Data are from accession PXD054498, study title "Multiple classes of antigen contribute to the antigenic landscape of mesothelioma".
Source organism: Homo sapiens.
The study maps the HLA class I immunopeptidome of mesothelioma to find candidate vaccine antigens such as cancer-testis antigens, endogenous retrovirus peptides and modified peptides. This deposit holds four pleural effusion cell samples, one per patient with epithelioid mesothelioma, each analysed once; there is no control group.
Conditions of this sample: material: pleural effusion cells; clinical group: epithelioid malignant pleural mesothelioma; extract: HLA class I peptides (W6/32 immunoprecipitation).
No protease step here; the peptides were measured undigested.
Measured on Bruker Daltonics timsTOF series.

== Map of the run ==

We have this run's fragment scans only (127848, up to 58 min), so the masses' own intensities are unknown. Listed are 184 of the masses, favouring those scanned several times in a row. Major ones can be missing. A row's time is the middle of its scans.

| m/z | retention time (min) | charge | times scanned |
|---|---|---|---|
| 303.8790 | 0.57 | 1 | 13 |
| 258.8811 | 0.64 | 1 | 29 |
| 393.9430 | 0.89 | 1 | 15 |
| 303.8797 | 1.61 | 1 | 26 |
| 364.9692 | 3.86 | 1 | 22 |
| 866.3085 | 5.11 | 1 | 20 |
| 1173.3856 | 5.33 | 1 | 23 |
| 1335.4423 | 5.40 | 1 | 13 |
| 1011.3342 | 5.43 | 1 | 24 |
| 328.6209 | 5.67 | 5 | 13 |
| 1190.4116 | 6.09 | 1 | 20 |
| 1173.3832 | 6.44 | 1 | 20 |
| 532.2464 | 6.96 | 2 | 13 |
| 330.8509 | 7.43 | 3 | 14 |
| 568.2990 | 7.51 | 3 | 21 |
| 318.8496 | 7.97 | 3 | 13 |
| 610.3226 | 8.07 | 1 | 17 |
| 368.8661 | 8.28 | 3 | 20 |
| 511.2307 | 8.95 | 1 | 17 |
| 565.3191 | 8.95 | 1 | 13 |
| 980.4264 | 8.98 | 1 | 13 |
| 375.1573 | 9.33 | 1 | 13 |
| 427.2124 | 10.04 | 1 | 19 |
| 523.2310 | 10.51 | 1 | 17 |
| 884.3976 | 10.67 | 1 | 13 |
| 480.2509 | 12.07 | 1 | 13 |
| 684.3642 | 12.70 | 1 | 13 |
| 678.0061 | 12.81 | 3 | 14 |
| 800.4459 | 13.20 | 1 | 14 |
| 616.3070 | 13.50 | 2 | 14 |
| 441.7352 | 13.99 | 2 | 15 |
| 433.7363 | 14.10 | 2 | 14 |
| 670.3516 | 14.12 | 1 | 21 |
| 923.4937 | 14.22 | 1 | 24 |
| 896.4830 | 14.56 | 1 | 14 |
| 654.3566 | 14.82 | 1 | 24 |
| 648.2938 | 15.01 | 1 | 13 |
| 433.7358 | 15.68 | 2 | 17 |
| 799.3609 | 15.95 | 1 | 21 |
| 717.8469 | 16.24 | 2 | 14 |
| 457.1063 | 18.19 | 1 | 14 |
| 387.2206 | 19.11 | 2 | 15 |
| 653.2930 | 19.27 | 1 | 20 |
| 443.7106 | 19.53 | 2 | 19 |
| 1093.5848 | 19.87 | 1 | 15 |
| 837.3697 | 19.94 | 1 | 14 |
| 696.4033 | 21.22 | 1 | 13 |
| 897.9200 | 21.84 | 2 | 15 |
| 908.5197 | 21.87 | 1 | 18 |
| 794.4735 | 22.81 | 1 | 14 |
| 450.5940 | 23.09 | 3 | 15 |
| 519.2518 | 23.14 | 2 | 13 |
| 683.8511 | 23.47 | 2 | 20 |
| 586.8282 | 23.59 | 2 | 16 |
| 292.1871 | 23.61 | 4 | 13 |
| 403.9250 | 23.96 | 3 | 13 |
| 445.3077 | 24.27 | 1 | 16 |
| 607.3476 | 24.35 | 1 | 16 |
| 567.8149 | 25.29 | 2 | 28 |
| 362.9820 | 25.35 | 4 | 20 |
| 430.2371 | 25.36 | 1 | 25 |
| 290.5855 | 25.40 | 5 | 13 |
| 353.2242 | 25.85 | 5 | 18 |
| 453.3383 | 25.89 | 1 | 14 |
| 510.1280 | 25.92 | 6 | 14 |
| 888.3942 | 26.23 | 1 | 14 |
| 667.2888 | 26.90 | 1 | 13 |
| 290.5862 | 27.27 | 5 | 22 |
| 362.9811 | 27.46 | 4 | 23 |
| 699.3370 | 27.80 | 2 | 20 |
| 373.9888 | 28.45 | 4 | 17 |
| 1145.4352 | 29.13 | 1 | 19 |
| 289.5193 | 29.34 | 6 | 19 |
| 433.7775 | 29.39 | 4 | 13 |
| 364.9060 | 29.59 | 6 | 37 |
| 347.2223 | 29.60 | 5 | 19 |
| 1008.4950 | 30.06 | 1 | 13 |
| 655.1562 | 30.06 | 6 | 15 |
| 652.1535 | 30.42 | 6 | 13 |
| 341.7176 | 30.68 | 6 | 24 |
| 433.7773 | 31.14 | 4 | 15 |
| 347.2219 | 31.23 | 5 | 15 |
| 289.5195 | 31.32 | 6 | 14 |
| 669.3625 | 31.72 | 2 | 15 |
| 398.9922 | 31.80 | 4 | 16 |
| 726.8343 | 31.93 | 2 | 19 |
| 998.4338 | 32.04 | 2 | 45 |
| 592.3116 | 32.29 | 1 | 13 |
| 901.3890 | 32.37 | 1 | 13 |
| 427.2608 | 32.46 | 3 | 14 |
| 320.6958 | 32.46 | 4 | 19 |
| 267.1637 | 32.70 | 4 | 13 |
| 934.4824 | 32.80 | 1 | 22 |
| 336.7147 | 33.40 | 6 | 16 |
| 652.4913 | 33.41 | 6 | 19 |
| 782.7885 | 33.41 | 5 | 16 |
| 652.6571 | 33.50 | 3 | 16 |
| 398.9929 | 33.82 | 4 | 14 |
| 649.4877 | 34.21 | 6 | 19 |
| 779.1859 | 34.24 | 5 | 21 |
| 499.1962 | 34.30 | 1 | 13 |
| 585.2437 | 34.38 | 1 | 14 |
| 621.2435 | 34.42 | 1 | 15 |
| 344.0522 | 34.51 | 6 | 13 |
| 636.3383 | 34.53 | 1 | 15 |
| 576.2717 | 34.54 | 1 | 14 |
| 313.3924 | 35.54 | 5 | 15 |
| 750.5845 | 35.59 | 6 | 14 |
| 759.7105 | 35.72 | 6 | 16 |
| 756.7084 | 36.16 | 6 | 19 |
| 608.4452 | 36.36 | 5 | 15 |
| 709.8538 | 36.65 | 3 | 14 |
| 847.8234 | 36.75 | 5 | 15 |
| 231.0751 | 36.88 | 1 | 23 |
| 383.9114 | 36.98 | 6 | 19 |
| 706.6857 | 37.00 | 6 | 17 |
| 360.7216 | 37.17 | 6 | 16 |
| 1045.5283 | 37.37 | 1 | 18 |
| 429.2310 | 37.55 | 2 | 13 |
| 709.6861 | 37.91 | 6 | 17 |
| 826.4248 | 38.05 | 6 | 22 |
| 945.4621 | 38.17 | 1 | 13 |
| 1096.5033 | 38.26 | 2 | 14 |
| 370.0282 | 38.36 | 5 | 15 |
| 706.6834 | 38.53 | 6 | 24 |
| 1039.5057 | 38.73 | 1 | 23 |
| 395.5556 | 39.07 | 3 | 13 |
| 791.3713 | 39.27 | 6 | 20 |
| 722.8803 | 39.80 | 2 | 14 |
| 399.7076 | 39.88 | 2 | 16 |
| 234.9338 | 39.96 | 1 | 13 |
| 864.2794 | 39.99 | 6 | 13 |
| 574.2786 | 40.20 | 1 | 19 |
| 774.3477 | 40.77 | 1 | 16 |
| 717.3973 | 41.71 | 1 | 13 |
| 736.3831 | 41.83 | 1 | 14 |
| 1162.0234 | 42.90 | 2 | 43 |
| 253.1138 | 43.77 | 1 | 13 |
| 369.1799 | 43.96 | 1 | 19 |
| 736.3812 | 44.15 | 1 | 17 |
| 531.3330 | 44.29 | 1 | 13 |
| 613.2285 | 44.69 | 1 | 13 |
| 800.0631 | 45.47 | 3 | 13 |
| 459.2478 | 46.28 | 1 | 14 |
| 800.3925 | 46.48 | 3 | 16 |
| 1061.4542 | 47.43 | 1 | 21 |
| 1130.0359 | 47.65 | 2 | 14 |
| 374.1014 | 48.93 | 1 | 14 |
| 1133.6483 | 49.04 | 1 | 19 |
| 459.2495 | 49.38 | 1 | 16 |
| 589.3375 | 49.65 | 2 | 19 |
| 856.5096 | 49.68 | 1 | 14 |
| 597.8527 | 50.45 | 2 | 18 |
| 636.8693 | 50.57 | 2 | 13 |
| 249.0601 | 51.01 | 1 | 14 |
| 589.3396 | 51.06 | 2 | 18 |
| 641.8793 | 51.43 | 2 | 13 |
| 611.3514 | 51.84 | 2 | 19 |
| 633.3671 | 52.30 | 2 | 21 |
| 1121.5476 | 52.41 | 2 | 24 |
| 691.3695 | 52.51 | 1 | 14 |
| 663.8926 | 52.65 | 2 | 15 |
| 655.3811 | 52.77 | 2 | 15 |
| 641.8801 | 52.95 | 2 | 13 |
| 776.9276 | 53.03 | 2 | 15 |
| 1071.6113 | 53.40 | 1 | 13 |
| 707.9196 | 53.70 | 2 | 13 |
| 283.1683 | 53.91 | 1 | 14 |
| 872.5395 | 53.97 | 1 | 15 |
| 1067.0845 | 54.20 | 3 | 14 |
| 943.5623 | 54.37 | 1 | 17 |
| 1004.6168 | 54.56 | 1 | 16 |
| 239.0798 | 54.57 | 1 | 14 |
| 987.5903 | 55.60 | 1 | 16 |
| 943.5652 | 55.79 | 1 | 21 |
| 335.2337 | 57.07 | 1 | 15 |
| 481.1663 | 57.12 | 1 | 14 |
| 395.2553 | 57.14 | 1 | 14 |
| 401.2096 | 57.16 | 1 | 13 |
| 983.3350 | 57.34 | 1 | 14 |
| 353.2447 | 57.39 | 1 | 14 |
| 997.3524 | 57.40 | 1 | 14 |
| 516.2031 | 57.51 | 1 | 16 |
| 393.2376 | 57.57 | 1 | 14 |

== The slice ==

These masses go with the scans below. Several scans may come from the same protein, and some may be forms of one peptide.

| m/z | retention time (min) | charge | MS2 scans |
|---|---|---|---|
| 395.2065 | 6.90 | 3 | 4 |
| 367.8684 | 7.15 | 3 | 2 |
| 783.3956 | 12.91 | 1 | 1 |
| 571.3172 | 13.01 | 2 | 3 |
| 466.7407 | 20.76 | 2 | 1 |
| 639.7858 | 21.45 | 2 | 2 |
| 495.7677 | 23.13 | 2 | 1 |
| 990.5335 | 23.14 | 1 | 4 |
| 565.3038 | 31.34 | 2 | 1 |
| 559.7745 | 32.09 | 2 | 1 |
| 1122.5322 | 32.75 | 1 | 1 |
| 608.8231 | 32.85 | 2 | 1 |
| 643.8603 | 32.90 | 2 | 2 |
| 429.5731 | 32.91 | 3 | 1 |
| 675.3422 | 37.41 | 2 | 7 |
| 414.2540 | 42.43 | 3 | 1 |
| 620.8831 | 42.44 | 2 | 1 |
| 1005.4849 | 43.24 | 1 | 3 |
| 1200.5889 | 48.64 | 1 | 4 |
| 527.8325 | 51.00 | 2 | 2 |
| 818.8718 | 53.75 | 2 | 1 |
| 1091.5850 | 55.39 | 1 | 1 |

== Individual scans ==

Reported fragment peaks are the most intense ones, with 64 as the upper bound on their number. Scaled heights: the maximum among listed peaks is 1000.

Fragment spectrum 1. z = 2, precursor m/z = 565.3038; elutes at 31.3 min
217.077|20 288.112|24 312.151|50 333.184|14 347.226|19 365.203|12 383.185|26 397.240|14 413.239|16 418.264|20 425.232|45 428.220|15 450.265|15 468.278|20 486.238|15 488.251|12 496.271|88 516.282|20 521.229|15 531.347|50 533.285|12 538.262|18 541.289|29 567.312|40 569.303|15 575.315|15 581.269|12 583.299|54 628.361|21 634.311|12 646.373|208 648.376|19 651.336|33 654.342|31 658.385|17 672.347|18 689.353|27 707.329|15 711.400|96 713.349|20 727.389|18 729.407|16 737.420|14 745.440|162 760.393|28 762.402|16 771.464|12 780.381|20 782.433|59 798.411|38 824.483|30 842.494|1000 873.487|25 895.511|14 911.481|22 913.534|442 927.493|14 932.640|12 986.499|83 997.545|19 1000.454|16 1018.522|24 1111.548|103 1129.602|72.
Assignment: SEAPVDLASKL
Reliability: 0.99
Protein: TERF1-interacting nuclear factor 2 (TINF2, Q9BSI4)
Assignments:
m/z 842.494: y8
m/z 913.534: y9
m/z 646.373: y6
m/z 745.440: y7
m/z 496.271: internal PVDLA
m/z 1129.602: precursor
m/z 583.299: internal PVDLAS
m/z 312.151: internal PVD
m/z 531.347: y5
m/z 425.232: internal PVDL
m/z 824.483: y8-H2O
m/z 383.185: internal APVD
m/z 628.361: y6-H2O
m/z 418.264: y4
m/z 347.226: y3
m/z 413.239: y8-NH3++
m/z 895.511: y9-H2O
Probable co-eluting peptide: QELANLEKW, charge 2, m/z 565.79; its peaks: y4 575.315, y5 689.353, y6 760.393, y7 873.487

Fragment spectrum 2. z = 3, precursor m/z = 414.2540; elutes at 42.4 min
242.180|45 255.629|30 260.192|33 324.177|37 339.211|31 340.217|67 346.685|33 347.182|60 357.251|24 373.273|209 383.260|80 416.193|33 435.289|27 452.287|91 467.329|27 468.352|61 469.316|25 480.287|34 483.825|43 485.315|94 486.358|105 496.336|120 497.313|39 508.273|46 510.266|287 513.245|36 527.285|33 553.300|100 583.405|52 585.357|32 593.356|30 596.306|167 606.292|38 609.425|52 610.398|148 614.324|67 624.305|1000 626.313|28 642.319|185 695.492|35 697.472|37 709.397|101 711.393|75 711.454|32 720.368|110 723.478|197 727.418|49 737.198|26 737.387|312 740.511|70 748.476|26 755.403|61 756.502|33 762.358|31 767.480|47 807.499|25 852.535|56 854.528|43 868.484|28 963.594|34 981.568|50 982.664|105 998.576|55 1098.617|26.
Assignment: EEIRNIILKL
Reliability: 0.99
Protein: Sentrin-specific protease 6 (SENP6, Q9GZR1)
Assignments:
m/z 624.305: b5-H2O
m/z 737.387: b6-H2O
m/z 510.266: b4-H2O
m/z 373.273: y3
m/z 642.319: b5
m/z 982.664: y8
m/z 486.358: y4
m/z 614.324: a5
m/z 468.352: y4-H2O
m/z 755.403: b6
m/z 852.535: y7-NH3
m/z 981.568: b8
m/z 242.180: y2-H2O
m/z 497.313: internal IRNI
m/z 963.594: b8-H2O
m/z 260.192: y2
m/z 255.629: b4-H2O++
m/z 868.484: b7
m/z 435.289: y7++
m/z 469.316: y4-NH3
m/z 357.251: y6++

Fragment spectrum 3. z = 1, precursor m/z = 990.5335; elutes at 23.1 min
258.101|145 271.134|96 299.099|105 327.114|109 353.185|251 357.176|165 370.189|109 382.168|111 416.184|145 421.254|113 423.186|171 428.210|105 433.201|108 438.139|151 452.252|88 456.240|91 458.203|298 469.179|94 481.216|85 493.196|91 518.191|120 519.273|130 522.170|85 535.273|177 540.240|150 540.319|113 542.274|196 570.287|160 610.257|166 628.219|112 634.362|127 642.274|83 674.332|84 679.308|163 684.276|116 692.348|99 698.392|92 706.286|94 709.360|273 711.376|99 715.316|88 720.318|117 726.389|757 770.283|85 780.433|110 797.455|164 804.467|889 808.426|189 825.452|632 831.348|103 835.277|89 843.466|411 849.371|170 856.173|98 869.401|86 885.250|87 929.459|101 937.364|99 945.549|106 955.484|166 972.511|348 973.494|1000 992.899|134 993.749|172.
Assignment: GEAVVNRVF
Reliability: 0.99
Protein: Proteasome subunit beta type-9 (PSMB9, P28065)
Assignments:
m/z 973.494: precursor-NH3
m/z 804.467: y7
m/z 726.389: b7
m/z 825.452: b8
m/z 972.511: precursor-H2O
m/z 709.360: b7-NH3
m/z 808.426: b8-NH3
m/z 357.176: b4
m/z 797.455: a8
m/z 570.287: b6
m/z 258.101: b3
m/z 634.362: y5
m/z 421.254: y3
m/z 698.392: a7
m/z 456.240: b5

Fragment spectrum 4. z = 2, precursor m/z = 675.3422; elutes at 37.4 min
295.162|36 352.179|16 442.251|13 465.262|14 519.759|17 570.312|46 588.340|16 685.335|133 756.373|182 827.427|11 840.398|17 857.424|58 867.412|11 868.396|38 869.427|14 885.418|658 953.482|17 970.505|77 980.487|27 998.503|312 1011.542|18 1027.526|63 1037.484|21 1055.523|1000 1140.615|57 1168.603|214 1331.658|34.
Assignment: FFGLLWYAVAY
Reliability: 0.75
Lower-ranked matches: something unlisted (confidence 0.25)
Protein: ATP-sensitive inward rectifier potassium channel 1 (KCNJ1, P48048), if the peptide is right
Assignments:
m/z 1055.523: y9
m/z 885.418: y7
m/z 998.503: b8
m/z 1168.603: b10
m/z 970.505: a8
m/z 1140.615: a10
m/z 980.487: b8-H2O
m/z 352.179: b3
m/z 465.262: b4

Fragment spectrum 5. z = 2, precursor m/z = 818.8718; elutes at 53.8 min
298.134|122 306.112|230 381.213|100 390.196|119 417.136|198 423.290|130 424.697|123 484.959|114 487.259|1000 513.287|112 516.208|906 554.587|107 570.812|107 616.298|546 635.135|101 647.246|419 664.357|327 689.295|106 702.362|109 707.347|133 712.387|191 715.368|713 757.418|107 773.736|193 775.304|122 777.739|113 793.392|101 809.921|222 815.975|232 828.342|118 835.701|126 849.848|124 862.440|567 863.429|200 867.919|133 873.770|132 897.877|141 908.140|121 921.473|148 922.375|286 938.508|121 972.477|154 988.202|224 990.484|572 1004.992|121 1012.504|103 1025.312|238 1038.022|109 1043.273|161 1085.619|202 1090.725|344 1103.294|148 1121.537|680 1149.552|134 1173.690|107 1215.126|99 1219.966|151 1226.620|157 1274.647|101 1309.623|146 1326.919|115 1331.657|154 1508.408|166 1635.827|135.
Assignment: [+42.0106]-MDQVMQFVEPSRQ
Reliability: 0.99
Protein: Protein transport protein Sec61 subunit gamma (SEC61G, P60059)
Assignments:
m/z 487.259: y4
m/z 516.208: b4
m/z 715.368: y6
m/z 1121.537: y9
m/z 990.484: y8
m/z 862.440: y7
m/z 616.298: y5
m/z 647.246: b5
m/z 922.375: b7
m/z 863.429: y7 isotope
m/z 417.136: b3
m/z 972.477: y8-H2O
m/z 775.304: b6

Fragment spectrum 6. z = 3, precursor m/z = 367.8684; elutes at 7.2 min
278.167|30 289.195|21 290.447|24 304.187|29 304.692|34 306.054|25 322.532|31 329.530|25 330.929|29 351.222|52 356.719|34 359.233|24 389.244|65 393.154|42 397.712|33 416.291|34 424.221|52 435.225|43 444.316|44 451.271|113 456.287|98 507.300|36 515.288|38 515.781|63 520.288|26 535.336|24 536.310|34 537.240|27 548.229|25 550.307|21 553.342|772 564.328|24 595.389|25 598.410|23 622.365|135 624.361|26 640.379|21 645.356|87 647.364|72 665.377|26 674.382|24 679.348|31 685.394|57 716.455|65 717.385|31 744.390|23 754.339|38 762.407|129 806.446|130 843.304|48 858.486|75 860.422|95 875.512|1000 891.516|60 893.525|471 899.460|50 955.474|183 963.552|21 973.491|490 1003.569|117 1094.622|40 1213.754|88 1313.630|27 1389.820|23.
Assignment: unidentified

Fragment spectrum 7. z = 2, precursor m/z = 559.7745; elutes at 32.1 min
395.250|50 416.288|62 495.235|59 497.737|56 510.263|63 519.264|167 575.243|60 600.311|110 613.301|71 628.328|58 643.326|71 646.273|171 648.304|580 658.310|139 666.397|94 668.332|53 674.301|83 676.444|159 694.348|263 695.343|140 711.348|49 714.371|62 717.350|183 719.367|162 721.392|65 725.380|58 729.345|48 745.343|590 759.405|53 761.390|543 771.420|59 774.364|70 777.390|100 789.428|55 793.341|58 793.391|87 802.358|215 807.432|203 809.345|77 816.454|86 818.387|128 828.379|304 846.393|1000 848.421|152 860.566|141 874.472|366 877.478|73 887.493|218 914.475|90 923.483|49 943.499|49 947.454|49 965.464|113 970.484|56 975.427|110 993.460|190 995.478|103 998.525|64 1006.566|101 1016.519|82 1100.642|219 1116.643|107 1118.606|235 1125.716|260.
Assignment: DELLEARSW
Reliability: 0.95
Protein: Telomere length regulation protein TEL2 homolog (TELO2, Q9Y4R8)
Assignments:
m/z 648.304: y5
m/z 761.390: y6
m/z 874.472: y7
m/z 519.264: y4

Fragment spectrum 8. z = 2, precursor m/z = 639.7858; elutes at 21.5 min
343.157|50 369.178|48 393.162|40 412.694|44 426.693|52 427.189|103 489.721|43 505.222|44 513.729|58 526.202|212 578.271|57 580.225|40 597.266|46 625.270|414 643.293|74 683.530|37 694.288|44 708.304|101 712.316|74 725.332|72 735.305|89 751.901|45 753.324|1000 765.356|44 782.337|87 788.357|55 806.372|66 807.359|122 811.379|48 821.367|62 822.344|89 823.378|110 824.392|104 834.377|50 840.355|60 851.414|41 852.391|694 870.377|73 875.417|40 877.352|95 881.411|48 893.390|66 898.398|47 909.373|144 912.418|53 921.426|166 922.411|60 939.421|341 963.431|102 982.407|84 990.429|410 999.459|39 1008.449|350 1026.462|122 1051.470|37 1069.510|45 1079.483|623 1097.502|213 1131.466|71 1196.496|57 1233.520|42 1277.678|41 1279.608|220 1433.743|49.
Assignment: SWHDVQVSSAY
Reliability: 0.99
Protein: Tumor protein D54 (TPD52L2, O43399)
Assignments:
m/z 753.324: b6
m/z 852.391: b7
m/z 1079.483: b10-H2O
m/z 625.270: b5
m/z 1008.449: b9-H2O
m/z 939.421: b8
m/z 1097.502: b10
m/z 526.202: b4
m/z 921.426: b8-H2O
m/z 1026.462: b9
m/z 824.392: a7
m/z 427.189: y4
m/z 735.305: b6-H2O
m/z 725.332: a6
m/z 922.411: b8-NH3
m/z 513.729: b9++
m/z 426.693: b7++
m/z 343.157: internal DVQ
m/z 834.377: b7-H2O
m/z 597.266: a5
m/z 1069.510: a10
m/z 505.222: b9-NH3++
m/z 393.162: b3-H2O

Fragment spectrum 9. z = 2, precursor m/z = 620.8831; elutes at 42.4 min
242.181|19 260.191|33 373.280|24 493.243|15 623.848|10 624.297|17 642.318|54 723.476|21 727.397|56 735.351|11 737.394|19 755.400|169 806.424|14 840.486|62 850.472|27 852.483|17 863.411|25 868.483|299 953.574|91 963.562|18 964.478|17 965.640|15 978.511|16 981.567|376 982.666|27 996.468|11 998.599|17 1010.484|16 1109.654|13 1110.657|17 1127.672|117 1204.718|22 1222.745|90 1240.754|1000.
The same neutral mass as scan 2, in a different charge state and at about the same time. Shared peaks include that scan's b5, b6, b7, b8, y2, y3 and y8.
Assignment: EEIRNIILKL
Reliability: 0.99
Protein: Sentrin-specific protease 6 (SENP6, Q9GZR1)
Assignments:
m/z 1240.754: precursor
m/z 981.567: b8
m/z 868.483: b7
m/z 755.400: b6
m/z 953.574: a8
m/z 840.486: a7
m/z 727.397: a6
m/z 642.318: b5
m/z 260.191: y2
m/z 982.666: y8
m/z 850.472: b7-H2O
m/z 373.280: y3
m/z 737.394: b6-H2O
m/z 242.181: y2-H2O
m/z 963.562: b8-H2O
m/z 1110.657: b9 isotope
m/z 624.297: b5-H2O
m/z 965.640: y8-NH3
m/z 1109.654: b9
Probable co-eluting peptide: TYQRWQFTL, charge 2, m/z 621.81; its peaks: b5 735.351, b6 863.411, y7 978.511, b7 1010.484

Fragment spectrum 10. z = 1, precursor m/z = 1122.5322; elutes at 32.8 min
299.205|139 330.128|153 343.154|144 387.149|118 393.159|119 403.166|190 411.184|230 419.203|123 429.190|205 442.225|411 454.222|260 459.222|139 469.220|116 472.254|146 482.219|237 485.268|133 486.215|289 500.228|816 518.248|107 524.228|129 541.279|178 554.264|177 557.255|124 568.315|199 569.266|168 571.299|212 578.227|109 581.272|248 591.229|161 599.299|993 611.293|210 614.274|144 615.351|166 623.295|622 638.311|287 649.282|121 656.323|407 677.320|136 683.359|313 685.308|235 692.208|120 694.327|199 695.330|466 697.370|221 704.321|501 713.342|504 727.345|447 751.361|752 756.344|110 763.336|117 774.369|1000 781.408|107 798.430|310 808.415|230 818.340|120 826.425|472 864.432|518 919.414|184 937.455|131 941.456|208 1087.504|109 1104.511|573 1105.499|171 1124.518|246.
Assignment: EEIGAVGGIDY
Reliability: 0.99
Protein: F-box only protein 30 (FBXO30, Q8TB52)
Assignments:
m/z 599.299: b6
m/z 500.228: b5
m/z 751.361: y8
m/z 623.295: y6
m/z 1104.511: precursor-H2O
m/z 864.432: y9
m/z 713.342: b8
m/z 826.425: b9
m/z 695.330: b8-H2O
m/z 656.323: b7
m/z 798.430: a9
m/z 638.311: b7-H2O
m/z 581.272: b6-H2O
m/z 482.219: b5-H2O
m/z 808.415: b9-H2O
m/z 571.299: a6
m/z 941.456: b10
m/z 429.190: b4
m/z 694.327: y7
m/z 1105.499: precursor-NH3
m/z 343.154: internal GGID
m/z 524.228: y5
Probable co-eluting peptide: GEYPSGINTW, charge 1, m/z 1123.50; its peaks: b6 591.229, y6 677.320, b7 704.321, y7 774.369, b9 919.414

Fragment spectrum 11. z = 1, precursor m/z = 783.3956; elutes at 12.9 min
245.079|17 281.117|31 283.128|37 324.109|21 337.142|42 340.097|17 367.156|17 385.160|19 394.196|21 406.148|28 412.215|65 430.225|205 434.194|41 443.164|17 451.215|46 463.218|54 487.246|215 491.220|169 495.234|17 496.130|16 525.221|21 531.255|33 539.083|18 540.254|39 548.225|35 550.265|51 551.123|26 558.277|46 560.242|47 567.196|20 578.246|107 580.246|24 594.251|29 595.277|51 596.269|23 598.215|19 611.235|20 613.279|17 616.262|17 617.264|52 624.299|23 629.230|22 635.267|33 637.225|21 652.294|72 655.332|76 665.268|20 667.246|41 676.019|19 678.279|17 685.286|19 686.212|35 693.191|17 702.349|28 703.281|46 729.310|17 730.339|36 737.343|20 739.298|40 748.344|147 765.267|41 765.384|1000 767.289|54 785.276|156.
Assignment: QPAGPGSGI
Reliability: 0.99
Protein: Inactive C-alpha-formylglycine-generating enzyme 2 (SUMF2, Q8NBJ7)
Assignments:
m/z 765.384: precursor-H2O
m/z 487.246: y6
m/z 430.225: y5
m/z 491.220: b6-NH3
m/z 578.246: b7-NH3
m/z 655.332: y8
m/z 652.294: b8
m/z 412.215: y5-H2O
m/z 595.277: b7
m/z 558.277: y7
m/z 451.215: b5
m/z 337.142: b4-NH3
m/z 434.194: b5-NH3
m/z 635.267: b8-NH3
m/z 624.299: a8

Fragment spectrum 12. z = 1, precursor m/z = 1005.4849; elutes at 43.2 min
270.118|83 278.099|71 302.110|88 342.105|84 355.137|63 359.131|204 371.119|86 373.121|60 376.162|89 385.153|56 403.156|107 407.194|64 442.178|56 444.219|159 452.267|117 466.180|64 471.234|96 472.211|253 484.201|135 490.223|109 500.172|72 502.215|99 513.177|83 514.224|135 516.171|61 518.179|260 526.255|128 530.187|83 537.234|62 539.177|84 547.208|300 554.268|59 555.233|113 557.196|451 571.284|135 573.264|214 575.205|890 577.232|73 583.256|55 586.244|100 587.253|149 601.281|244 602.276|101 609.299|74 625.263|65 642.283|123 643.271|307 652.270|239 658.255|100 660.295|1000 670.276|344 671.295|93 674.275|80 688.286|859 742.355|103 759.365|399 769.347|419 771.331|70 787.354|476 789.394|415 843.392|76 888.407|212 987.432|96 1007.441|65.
Assignment: SEWDGIVTV
Reliability: 0.99
Protein: Sphingosine kinase 2 (SPHK2, Q9NRA0)
Assignments:
m/z 660.295: a6
m/z 575.205: b5
m/z 688.286: b6
m/z 787.354: b7
m/z 557.196: b5-H2O
m/z 769.347: b7-H2O
m/z 789.394: y7
m/z 759.365: a7
m/z 670.276: b6-H2O
m/z 547.208: a5
m/z 518.179: b4
m/z 472.211: internal WDGI
m/z 888.407: b8
m/z 359.131: internal WDG
m/z 403.156: b3
m/z 500.172: b4-H2O

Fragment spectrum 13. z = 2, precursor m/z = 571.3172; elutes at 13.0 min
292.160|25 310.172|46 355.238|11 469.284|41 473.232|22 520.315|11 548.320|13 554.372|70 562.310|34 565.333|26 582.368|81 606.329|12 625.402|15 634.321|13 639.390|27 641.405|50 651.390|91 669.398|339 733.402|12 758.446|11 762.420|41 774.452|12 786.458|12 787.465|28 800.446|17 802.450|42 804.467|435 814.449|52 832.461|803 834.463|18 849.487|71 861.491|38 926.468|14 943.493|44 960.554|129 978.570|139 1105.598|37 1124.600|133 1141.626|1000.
Assignment: VVRNISYKY
Reliability: 0.99
Protein: Proteasome subunit beta type-9 (PSMB9, P28065)
Assignments:
m/z 1141.626: precursor
m/z 832.461: b7
m/z 804.467: a7
m/z 669.398: b6
m/z 960.554: b8
m/z 651.390: b6-H2O
m/z 582.368: b5
m/z 554.372: a5
m/z 814.449: b7-H2O
m/z 641.405: a6
m/z 310.172: y2
m/z 943.493: y7
m/z 469.284: b4
m/z 562.310: precursor-H2O++
m/z 292.160: y2-H2O
m/z 473.232: y3
m/z 926.468: y7-NH3
m/z 355.238: b3

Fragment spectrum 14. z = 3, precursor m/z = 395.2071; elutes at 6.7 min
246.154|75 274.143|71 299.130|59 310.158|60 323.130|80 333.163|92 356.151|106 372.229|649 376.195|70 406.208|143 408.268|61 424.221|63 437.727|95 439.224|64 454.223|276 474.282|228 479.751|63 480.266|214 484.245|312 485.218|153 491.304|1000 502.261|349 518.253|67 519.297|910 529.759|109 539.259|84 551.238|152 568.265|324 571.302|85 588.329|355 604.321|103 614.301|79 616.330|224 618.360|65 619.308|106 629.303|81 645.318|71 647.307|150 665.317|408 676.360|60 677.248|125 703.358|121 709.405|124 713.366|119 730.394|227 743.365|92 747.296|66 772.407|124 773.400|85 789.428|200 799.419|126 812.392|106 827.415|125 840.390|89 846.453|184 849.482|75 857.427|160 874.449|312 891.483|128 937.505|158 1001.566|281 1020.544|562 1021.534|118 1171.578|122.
Assignment: RSKFPNSGKY
Reliability: 0.99
Protein: Probable G-protein coupled receptor 34 (GPR34, Q9UPC5)
Assignments:
m/z 491.304: a4
m/z 519.297: b4
m/z 372.229: b3
m/z 665.317: y6
m/z 502.261: b4-NH3
m/z 568.265: y5
m/z 874.449: b8
m/z 484.245: internal PNSGK
m/z 454.223: y4
m/z 730.394: b6
m/z 846.453: a8
m/z 857.427: b8-NH3
m/z 551.238: y5-NH3
m/z 647.307: y6-H2O
m/z 799.419: b7-H2O
m/z 713.366: b6-NH3
m/z 812.392: y7
m/z 356.151: internal PNSG
m/z 437.727: b8++
m/z 333.163: y6++
m/z 299.130: internal PNS

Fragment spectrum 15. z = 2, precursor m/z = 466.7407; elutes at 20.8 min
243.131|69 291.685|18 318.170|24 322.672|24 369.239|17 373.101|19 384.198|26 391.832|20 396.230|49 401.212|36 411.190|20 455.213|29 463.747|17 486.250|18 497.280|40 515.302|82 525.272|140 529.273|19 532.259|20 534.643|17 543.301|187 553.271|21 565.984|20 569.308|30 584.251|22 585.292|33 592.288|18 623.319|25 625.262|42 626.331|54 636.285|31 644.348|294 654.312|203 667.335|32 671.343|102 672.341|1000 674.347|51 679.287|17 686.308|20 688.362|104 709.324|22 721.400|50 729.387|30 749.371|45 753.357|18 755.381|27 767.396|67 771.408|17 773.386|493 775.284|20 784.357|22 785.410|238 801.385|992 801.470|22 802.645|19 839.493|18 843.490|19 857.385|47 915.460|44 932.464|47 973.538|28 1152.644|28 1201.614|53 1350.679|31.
Assignment: FPRAAEEL
Reliability: 0.99
Protein: Zinc finger MYM-type protein 2 (ZMYM2, Q9UBW7)
Assignments:
m/z 672.341: b6
m/z 801.385: b7
m/z 773.386: a7
m/z 644.348: a6
m/z 785.410: y7
m/z 654.312: internal PRAAEE
m/z 543.301: b5
m/z 525.272: internal PRAAE
m/z 688.362: y6
m/z 515.302: a5
m/z 243.131: y2-H2O
m/z 767.396: y7-H2O
m/z 396.230: internal PRAA
m/z 384.198: b3-NH3
m/z 784.357: b7-NH3
m/z 532.259: y5

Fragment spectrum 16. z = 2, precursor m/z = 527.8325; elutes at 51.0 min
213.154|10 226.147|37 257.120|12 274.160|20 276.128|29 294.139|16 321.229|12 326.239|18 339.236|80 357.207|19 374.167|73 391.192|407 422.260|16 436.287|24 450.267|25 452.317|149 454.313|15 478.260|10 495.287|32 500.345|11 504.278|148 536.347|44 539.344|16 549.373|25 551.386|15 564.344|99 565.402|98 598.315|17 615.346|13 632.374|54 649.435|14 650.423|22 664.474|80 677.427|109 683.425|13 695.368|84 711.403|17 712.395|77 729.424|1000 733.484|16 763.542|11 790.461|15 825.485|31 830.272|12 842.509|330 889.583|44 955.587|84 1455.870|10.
Assignment: VLLPKLPQF
Reliability: 0.99
Protein: ORM1-like protein 2 (ORMDL2, Q53FV1)
Assignments:
m/z 729.424: y6
m/z 391.192: y3
m/z 842.509: y7
m/z 452.317: internal LLPK
m/z 504.278: y4
m/z 564.344: internal PKLPQ
m/z 955.587: y8
m/z 664.474: b6
m/z 339.236: internal LPK
m/z 712.395: y6-NH3
m/z 374.167: y3-NH3
m/z 632.374: y5
m/z 889.583: b8
m/z 825.485: y7-NH3
m/z 276.128: y2-H2O
m/z 436.287: b8-H2O++
m/z 326.239: b3
m/z 294.139: y2
m/z 551.386: b5
m/z 615.346: y5-NH3
m/z 213.154: b2

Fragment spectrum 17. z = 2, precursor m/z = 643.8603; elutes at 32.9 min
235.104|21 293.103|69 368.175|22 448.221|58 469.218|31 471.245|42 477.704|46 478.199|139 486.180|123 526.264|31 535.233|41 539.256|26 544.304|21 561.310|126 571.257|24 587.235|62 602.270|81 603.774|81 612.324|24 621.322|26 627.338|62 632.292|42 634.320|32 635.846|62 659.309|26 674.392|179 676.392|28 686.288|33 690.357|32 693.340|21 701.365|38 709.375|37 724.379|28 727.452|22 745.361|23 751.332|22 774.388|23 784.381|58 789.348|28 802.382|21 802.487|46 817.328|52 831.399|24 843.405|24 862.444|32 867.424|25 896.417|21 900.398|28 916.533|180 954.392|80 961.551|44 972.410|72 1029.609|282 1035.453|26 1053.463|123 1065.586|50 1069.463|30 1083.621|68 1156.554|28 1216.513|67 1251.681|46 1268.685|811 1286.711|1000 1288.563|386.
Assignment: QELNKILRSW
Reliability: 0.99
Protein: Zinc finger MYM-type protein 2 (ZMYM2, Q9UBW7)
Assignments:
m/z 1286.711: precursor
m/z 1029.609: y8
m/z 916.533: y7
m/z 674.392: y5
m/z 561.310: y4
m/z 448.221: y3
m/z 1065.586: b9-NH3
m/z 802.487: y6
m/z 709.375: b6-NH3

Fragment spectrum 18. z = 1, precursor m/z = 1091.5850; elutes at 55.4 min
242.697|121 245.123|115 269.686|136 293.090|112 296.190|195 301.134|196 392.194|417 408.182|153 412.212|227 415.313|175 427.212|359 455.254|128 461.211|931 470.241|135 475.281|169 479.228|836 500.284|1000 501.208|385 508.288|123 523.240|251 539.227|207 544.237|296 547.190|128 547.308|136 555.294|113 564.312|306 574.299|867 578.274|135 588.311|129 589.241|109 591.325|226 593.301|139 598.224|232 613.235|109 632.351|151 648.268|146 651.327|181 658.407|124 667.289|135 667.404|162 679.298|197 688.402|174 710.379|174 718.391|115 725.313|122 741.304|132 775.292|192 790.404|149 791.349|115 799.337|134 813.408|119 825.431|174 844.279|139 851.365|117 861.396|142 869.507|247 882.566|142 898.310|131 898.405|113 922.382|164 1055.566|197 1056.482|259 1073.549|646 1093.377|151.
Assignment: PFFSIPVVW
Reliability: 0.99
Protein: ORM1-like protein 2 (ORMDL2, Q53FV1)
Assignments:
m/z 500.284: y4
m/z 461.211: b4-H2O
m/z 574.299: b5-H2O
m/z 479.228: b4
m/z 1073.549: precursor-H2O
m/z 392.194: b3
m/z 869.507: b8-H2O
m/z 245.123: b2

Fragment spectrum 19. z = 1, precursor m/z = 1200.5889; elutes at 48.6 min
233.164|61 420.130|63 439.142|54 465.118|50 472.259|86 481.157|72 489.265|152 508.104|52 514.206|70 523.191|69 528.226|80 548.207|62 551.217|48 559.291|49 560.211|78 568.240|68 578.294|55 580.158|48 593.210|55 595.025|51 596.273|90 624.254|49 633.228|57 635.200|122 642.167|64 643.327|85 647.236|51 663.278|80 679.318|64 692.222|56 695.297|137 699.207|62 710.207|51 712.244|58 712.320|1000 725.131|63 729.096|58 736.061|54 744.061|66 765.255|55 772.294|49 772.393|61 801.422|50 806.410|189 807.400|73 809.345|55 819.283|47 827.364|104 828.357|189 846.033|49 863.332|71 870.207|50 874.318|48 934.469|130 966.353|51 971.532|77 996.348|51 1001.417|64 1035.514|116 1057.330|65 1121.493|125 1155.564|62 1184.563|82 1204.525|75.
Assignment: IFIDPGYQTF
Reliability: 0.99
Protein: Zinc finger MYM-type protein 2 (ZMYM2, Q9UBW7)
Assignments:
m/z 712.320: y6
m/z 806.410: b7
m/z 489.265: b4
m/z 695.297: y6-NH3
m/z 934.469: b8
m/z 1035.514: b9
m/z 827.364: y7
m/z 643.327: b6
m/z 807.400: b7 isotope
m/z 233.164: a2
m/z 809.345: y7-H2O

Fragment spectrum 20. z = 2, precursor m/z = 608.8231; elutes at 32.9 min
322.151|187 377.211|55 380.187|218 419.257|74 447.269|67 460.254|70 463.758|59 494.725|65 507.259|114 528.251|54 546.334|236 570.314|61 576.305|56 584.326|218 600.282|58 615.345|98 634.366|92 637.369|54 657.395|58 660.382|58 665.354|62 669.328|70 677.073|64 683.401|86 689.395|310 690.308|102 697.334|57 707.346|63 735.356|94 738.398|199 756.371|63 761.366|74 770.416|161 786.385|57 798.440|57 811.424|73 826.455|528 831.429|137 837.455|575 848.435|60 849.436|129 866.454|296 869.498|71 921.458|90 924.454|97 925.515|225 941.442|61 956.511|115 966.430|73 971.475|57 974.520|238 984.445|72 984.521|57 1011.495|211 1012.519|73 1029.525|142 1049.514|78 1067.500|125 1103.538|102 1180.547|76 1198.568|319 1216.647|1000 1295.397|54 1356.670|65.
Assignment: LEHPVLHVSW
Reliability: 0.99
Protein: Inactive C-alpha-formylglycine-generating enzyme 2 (SUMF2, Q8NBJ7)
Assignments:
m/z 1216.647: precursor
m/z 837.455: y7
m/z 826.455: b7
m/z 689.395: b6
m/z 974.520: y8
m/z 546.334: internal PVLHV
m/z 925.515: b8
m/z 380.187: b3
m/z 956.511: y8-H2O
m/z 1103.538: y9
m/z 1012.519: b9
m/z 447.269: internal HPVL
m/z 576.305: b5
m/z 528.251: y4

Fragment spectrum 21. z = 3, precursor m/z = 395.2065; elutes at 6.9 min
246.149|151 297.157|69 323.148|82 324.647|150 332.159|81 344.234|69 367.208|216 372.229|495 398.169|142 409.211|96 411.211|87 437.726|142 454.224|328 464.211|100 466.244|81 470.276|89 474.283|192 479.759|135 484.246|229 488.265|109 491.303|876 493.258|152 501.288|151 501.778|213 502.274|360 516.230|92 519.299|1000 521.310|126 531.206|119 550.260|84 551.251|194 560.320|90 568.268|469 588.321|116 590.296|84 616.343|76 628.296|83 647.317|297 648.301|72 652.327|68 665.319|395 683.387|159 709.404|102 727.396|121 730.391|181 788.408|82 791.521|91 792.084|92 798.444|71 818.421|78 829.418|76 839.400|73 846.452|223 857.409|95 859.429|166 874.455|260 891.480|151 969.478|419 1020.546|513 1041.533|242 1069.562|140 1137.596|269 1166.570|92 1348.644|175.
The same precursor as scan 14 and at about the same time. The peaks in common include that scan's b3, b4, b6, b8, b8++, y4, y5 and y6.
Assignment: RSKFPNSGKY
Reliability: 0.99
Protein: Probable G-protein coupled receptor 34 (GPR34, Q9UPC5)
Assignments:
m/z 519.299: b4
m/z 491.303: a4
m/z 372.229: b3
m/z 568.268: y5
m/z 665.319: y6
m/z 502.274: b4-NH3
m/z 454.224: y4
m/z 647.317: y6-H2O
m/z 874.455: b8
m/z 484.246: internal PNSGK
m/z 846.452: a8
m/z 501.778: b9++
m/z 551.251: y5-NH3
m/z 730.391: b6
m/z 493.258: b9-NH3++
m/z 501.288: b4-H2O
m/z 324.647: y6-NH3++
m/z 437.726: b8++
m/z 409.211: b7++
m/z 857.409: b8-NH3
m/z 550.260: y5-H2O
m/z 616.343: b5
m/z 648.301: y6-NH3
m/z 344.234: a3

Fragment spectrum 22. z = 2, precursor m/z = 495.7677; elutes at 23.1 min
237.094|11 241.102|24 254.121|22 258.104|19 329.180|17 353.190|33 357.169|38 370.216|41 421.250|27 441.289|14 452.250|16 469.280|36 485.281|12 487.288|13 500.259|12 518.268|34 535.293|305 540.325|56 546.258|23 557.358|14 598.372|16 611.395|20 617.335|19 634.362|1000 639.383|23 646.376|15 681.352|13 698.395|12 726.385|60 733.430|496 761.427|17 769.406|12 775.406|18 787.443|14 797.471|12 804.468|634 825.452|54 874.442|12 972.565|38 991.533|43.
Same neutral mass as scan 3, in a different charge state and at about the same time. Shared peaks include that scan's b3, b4, b7, b8, y3, y5 and y7.
Assignment: GEAVVNRVF
Reliability: 0.99
Protein: Proteasome subunit beta type-9 (PSMB9, P28065)
Assignments:
m/z 634.362: y5
m/z 804.468: y7
m/z 733.430: y6
m/z 535.293: y4
m/z 726.385: b7
m/z 825.452: b8
m/z 370.216: internal VNR
m/z 357.169: b4
m/z 469.280: internal VVNR
m/z 518.268: y4-NH3
m/z 421.250: y3
m/z 258.104: b3
m/z 617.335: y5-NH3
m/z 329.180: a4
m/z 787.443: y7-NH3
m/z 698.395: a7

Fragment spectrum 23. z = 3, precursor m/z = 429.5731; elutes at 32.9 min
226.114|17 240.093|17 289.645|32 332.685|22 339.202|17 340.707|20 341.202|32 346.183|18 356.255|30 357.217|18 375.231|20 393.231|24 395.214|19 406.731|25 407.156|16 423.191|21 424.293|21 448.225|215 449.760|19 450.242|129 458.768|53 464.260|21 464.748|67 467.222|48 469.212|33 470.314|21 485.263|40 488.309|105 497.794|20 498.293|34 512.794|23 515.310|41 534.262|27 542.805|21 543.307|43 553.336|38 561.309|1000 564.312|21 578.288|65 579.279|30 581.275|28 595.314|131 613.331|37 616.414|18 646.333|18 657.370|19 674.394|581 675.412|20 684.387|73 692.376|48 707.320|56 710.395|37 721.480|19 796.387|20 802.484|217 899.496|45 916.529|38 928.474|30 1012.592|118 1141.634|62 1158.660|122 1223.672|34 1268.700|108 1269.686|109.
The same neutral mass as scan 17, in a different charge state and at about the same time. Shared peaks include scan 17's y3, y4, y5, y6 and y7.
Assignment: QELNKILRSW
Reliability: 0.99
Protein: Zinc finger MYM-type protein 2 (ZMYM2, Q9UBW7)
Assignments:
m/z 561.309: y4
m/z 674.394: y5
m/z 802.484: y6
m/z 448.225: y3
m/z 595.314: b5-H2O
m/z 1158.660: y9
m/z 1012.592: y8-NH3
m/z 1141.634: y9-NH3
m/z 458.768: y7++
m/z 467.222: b4-H2O
m/z 899.496: y7-NH3
m/z 543.307: y4-H2O
m/z 515.310: y8++
m/z 485.263: internal ELNK
m/z 916.529: y7
m/z 613.331: b5
m/z 498.293: b8++
m/z 393.231: y6-NH3++
m/z 449.760: y7-H2O++
m/z 657.370: y5-NH3
m/z 357.217: internal LRS
m/z 240.093: b2-H2O

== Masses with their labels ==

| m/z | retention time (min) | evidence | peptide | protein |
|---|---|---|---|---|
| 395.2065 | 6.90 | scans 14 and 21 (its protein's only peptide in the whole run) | RSKFPNSGKY | GPR34 (rests on one peptide) |
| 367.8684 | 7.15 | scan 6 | unknown | - |
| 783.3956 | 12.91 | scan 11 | QPAGPGSGI | SUMF2 |
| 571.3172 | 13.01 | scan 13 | VVRNISYKY | PSMB9 |
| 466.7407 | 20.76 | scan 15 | FPRAAEEL | ZMYM2 |
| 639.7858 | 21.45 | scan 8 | SWHDVQVSSAY | TPD52L2 |
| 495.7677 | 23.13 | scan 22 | GEAVVNRVF | PSMB9 |
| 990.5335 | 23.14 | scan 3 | GEAVVNRVF | PSMB9 |
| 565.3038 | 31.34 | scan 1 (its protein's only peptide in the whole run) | SEAPVDLASKL | TINF2 (rests on one peptide) |
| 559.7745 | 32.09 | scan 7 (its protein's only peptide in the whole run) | DELLEARSW | TELO2 (rests on one peptide) |
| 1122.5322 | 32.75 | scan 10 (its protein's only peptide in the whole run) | EEIGAVGGIDY | FBXO30 (rests on one peptide) |
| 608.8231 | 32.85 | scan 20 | LEHPVLHVSW | SUMF2 |
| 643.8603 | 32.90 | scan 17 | QELNKILRSW | ZMYM2 |
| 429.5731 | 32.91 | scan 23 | QELNKILRSW | ZMYM2 |
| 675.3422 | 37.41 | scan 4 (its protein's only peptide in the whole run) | FFGLLWYAVAY (uncertain) | KCNJ1, if the peptide is right (rests on one peptide) |
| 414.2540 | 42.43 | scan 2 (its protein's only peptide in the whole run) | EEIRNIILKL | SENP6 (rests on one peptide) |
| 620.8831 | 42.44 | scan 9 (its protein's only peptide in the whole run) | EEIRNIILKL | SENP6 (rests on one peptide) |
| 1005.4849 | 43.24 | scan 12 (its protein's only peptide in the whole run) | SEWDGIVTV | SPHK2 (rests on one peptide) |
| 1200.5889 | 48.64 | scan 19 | IFIDPGYQTF | ZMYM2 |
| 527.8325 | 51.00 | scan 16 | VLLPKLPQF | ORMDL2 |
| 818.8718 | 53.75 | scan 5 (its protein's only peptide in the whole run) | [+42.0106]-MDQVMQFVEPSRQ | SEC61G (rests on one peptide) |
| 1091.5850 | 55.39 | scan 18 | PFFSIPVVW | ORMDL2 |

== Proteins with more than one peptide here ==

- Scans 3, 13 and 22: 2 peptides of Proteasome subunit beta type-9 (PSMB9, P28065). These scans cover residues 43-51 and 102-110 of its 219 residues.
- Scans 11 and 20: 2 peptides of Inactive C-alpha-formylglycine-generating enzyme 2 (SUMF2, Q8NBJ7). These scans cover residues 128-136 and 140-149 of its 301 residues.
- Scans 15, 17, 19 and 23: 3 peptides of Zinc finger MYM-type protein 2 (ZMYM2, Q9UBW7). These scans cover residues 1010-1017, 1162-1171 and 1173-1182 of its 1377 residues.
- Scans 16 and 18: 2 peptides of ORM1-like protein 2 (ORMDL2, Q53FV1). These scans cover residues 41-49 and 134-142 of its 153 residues.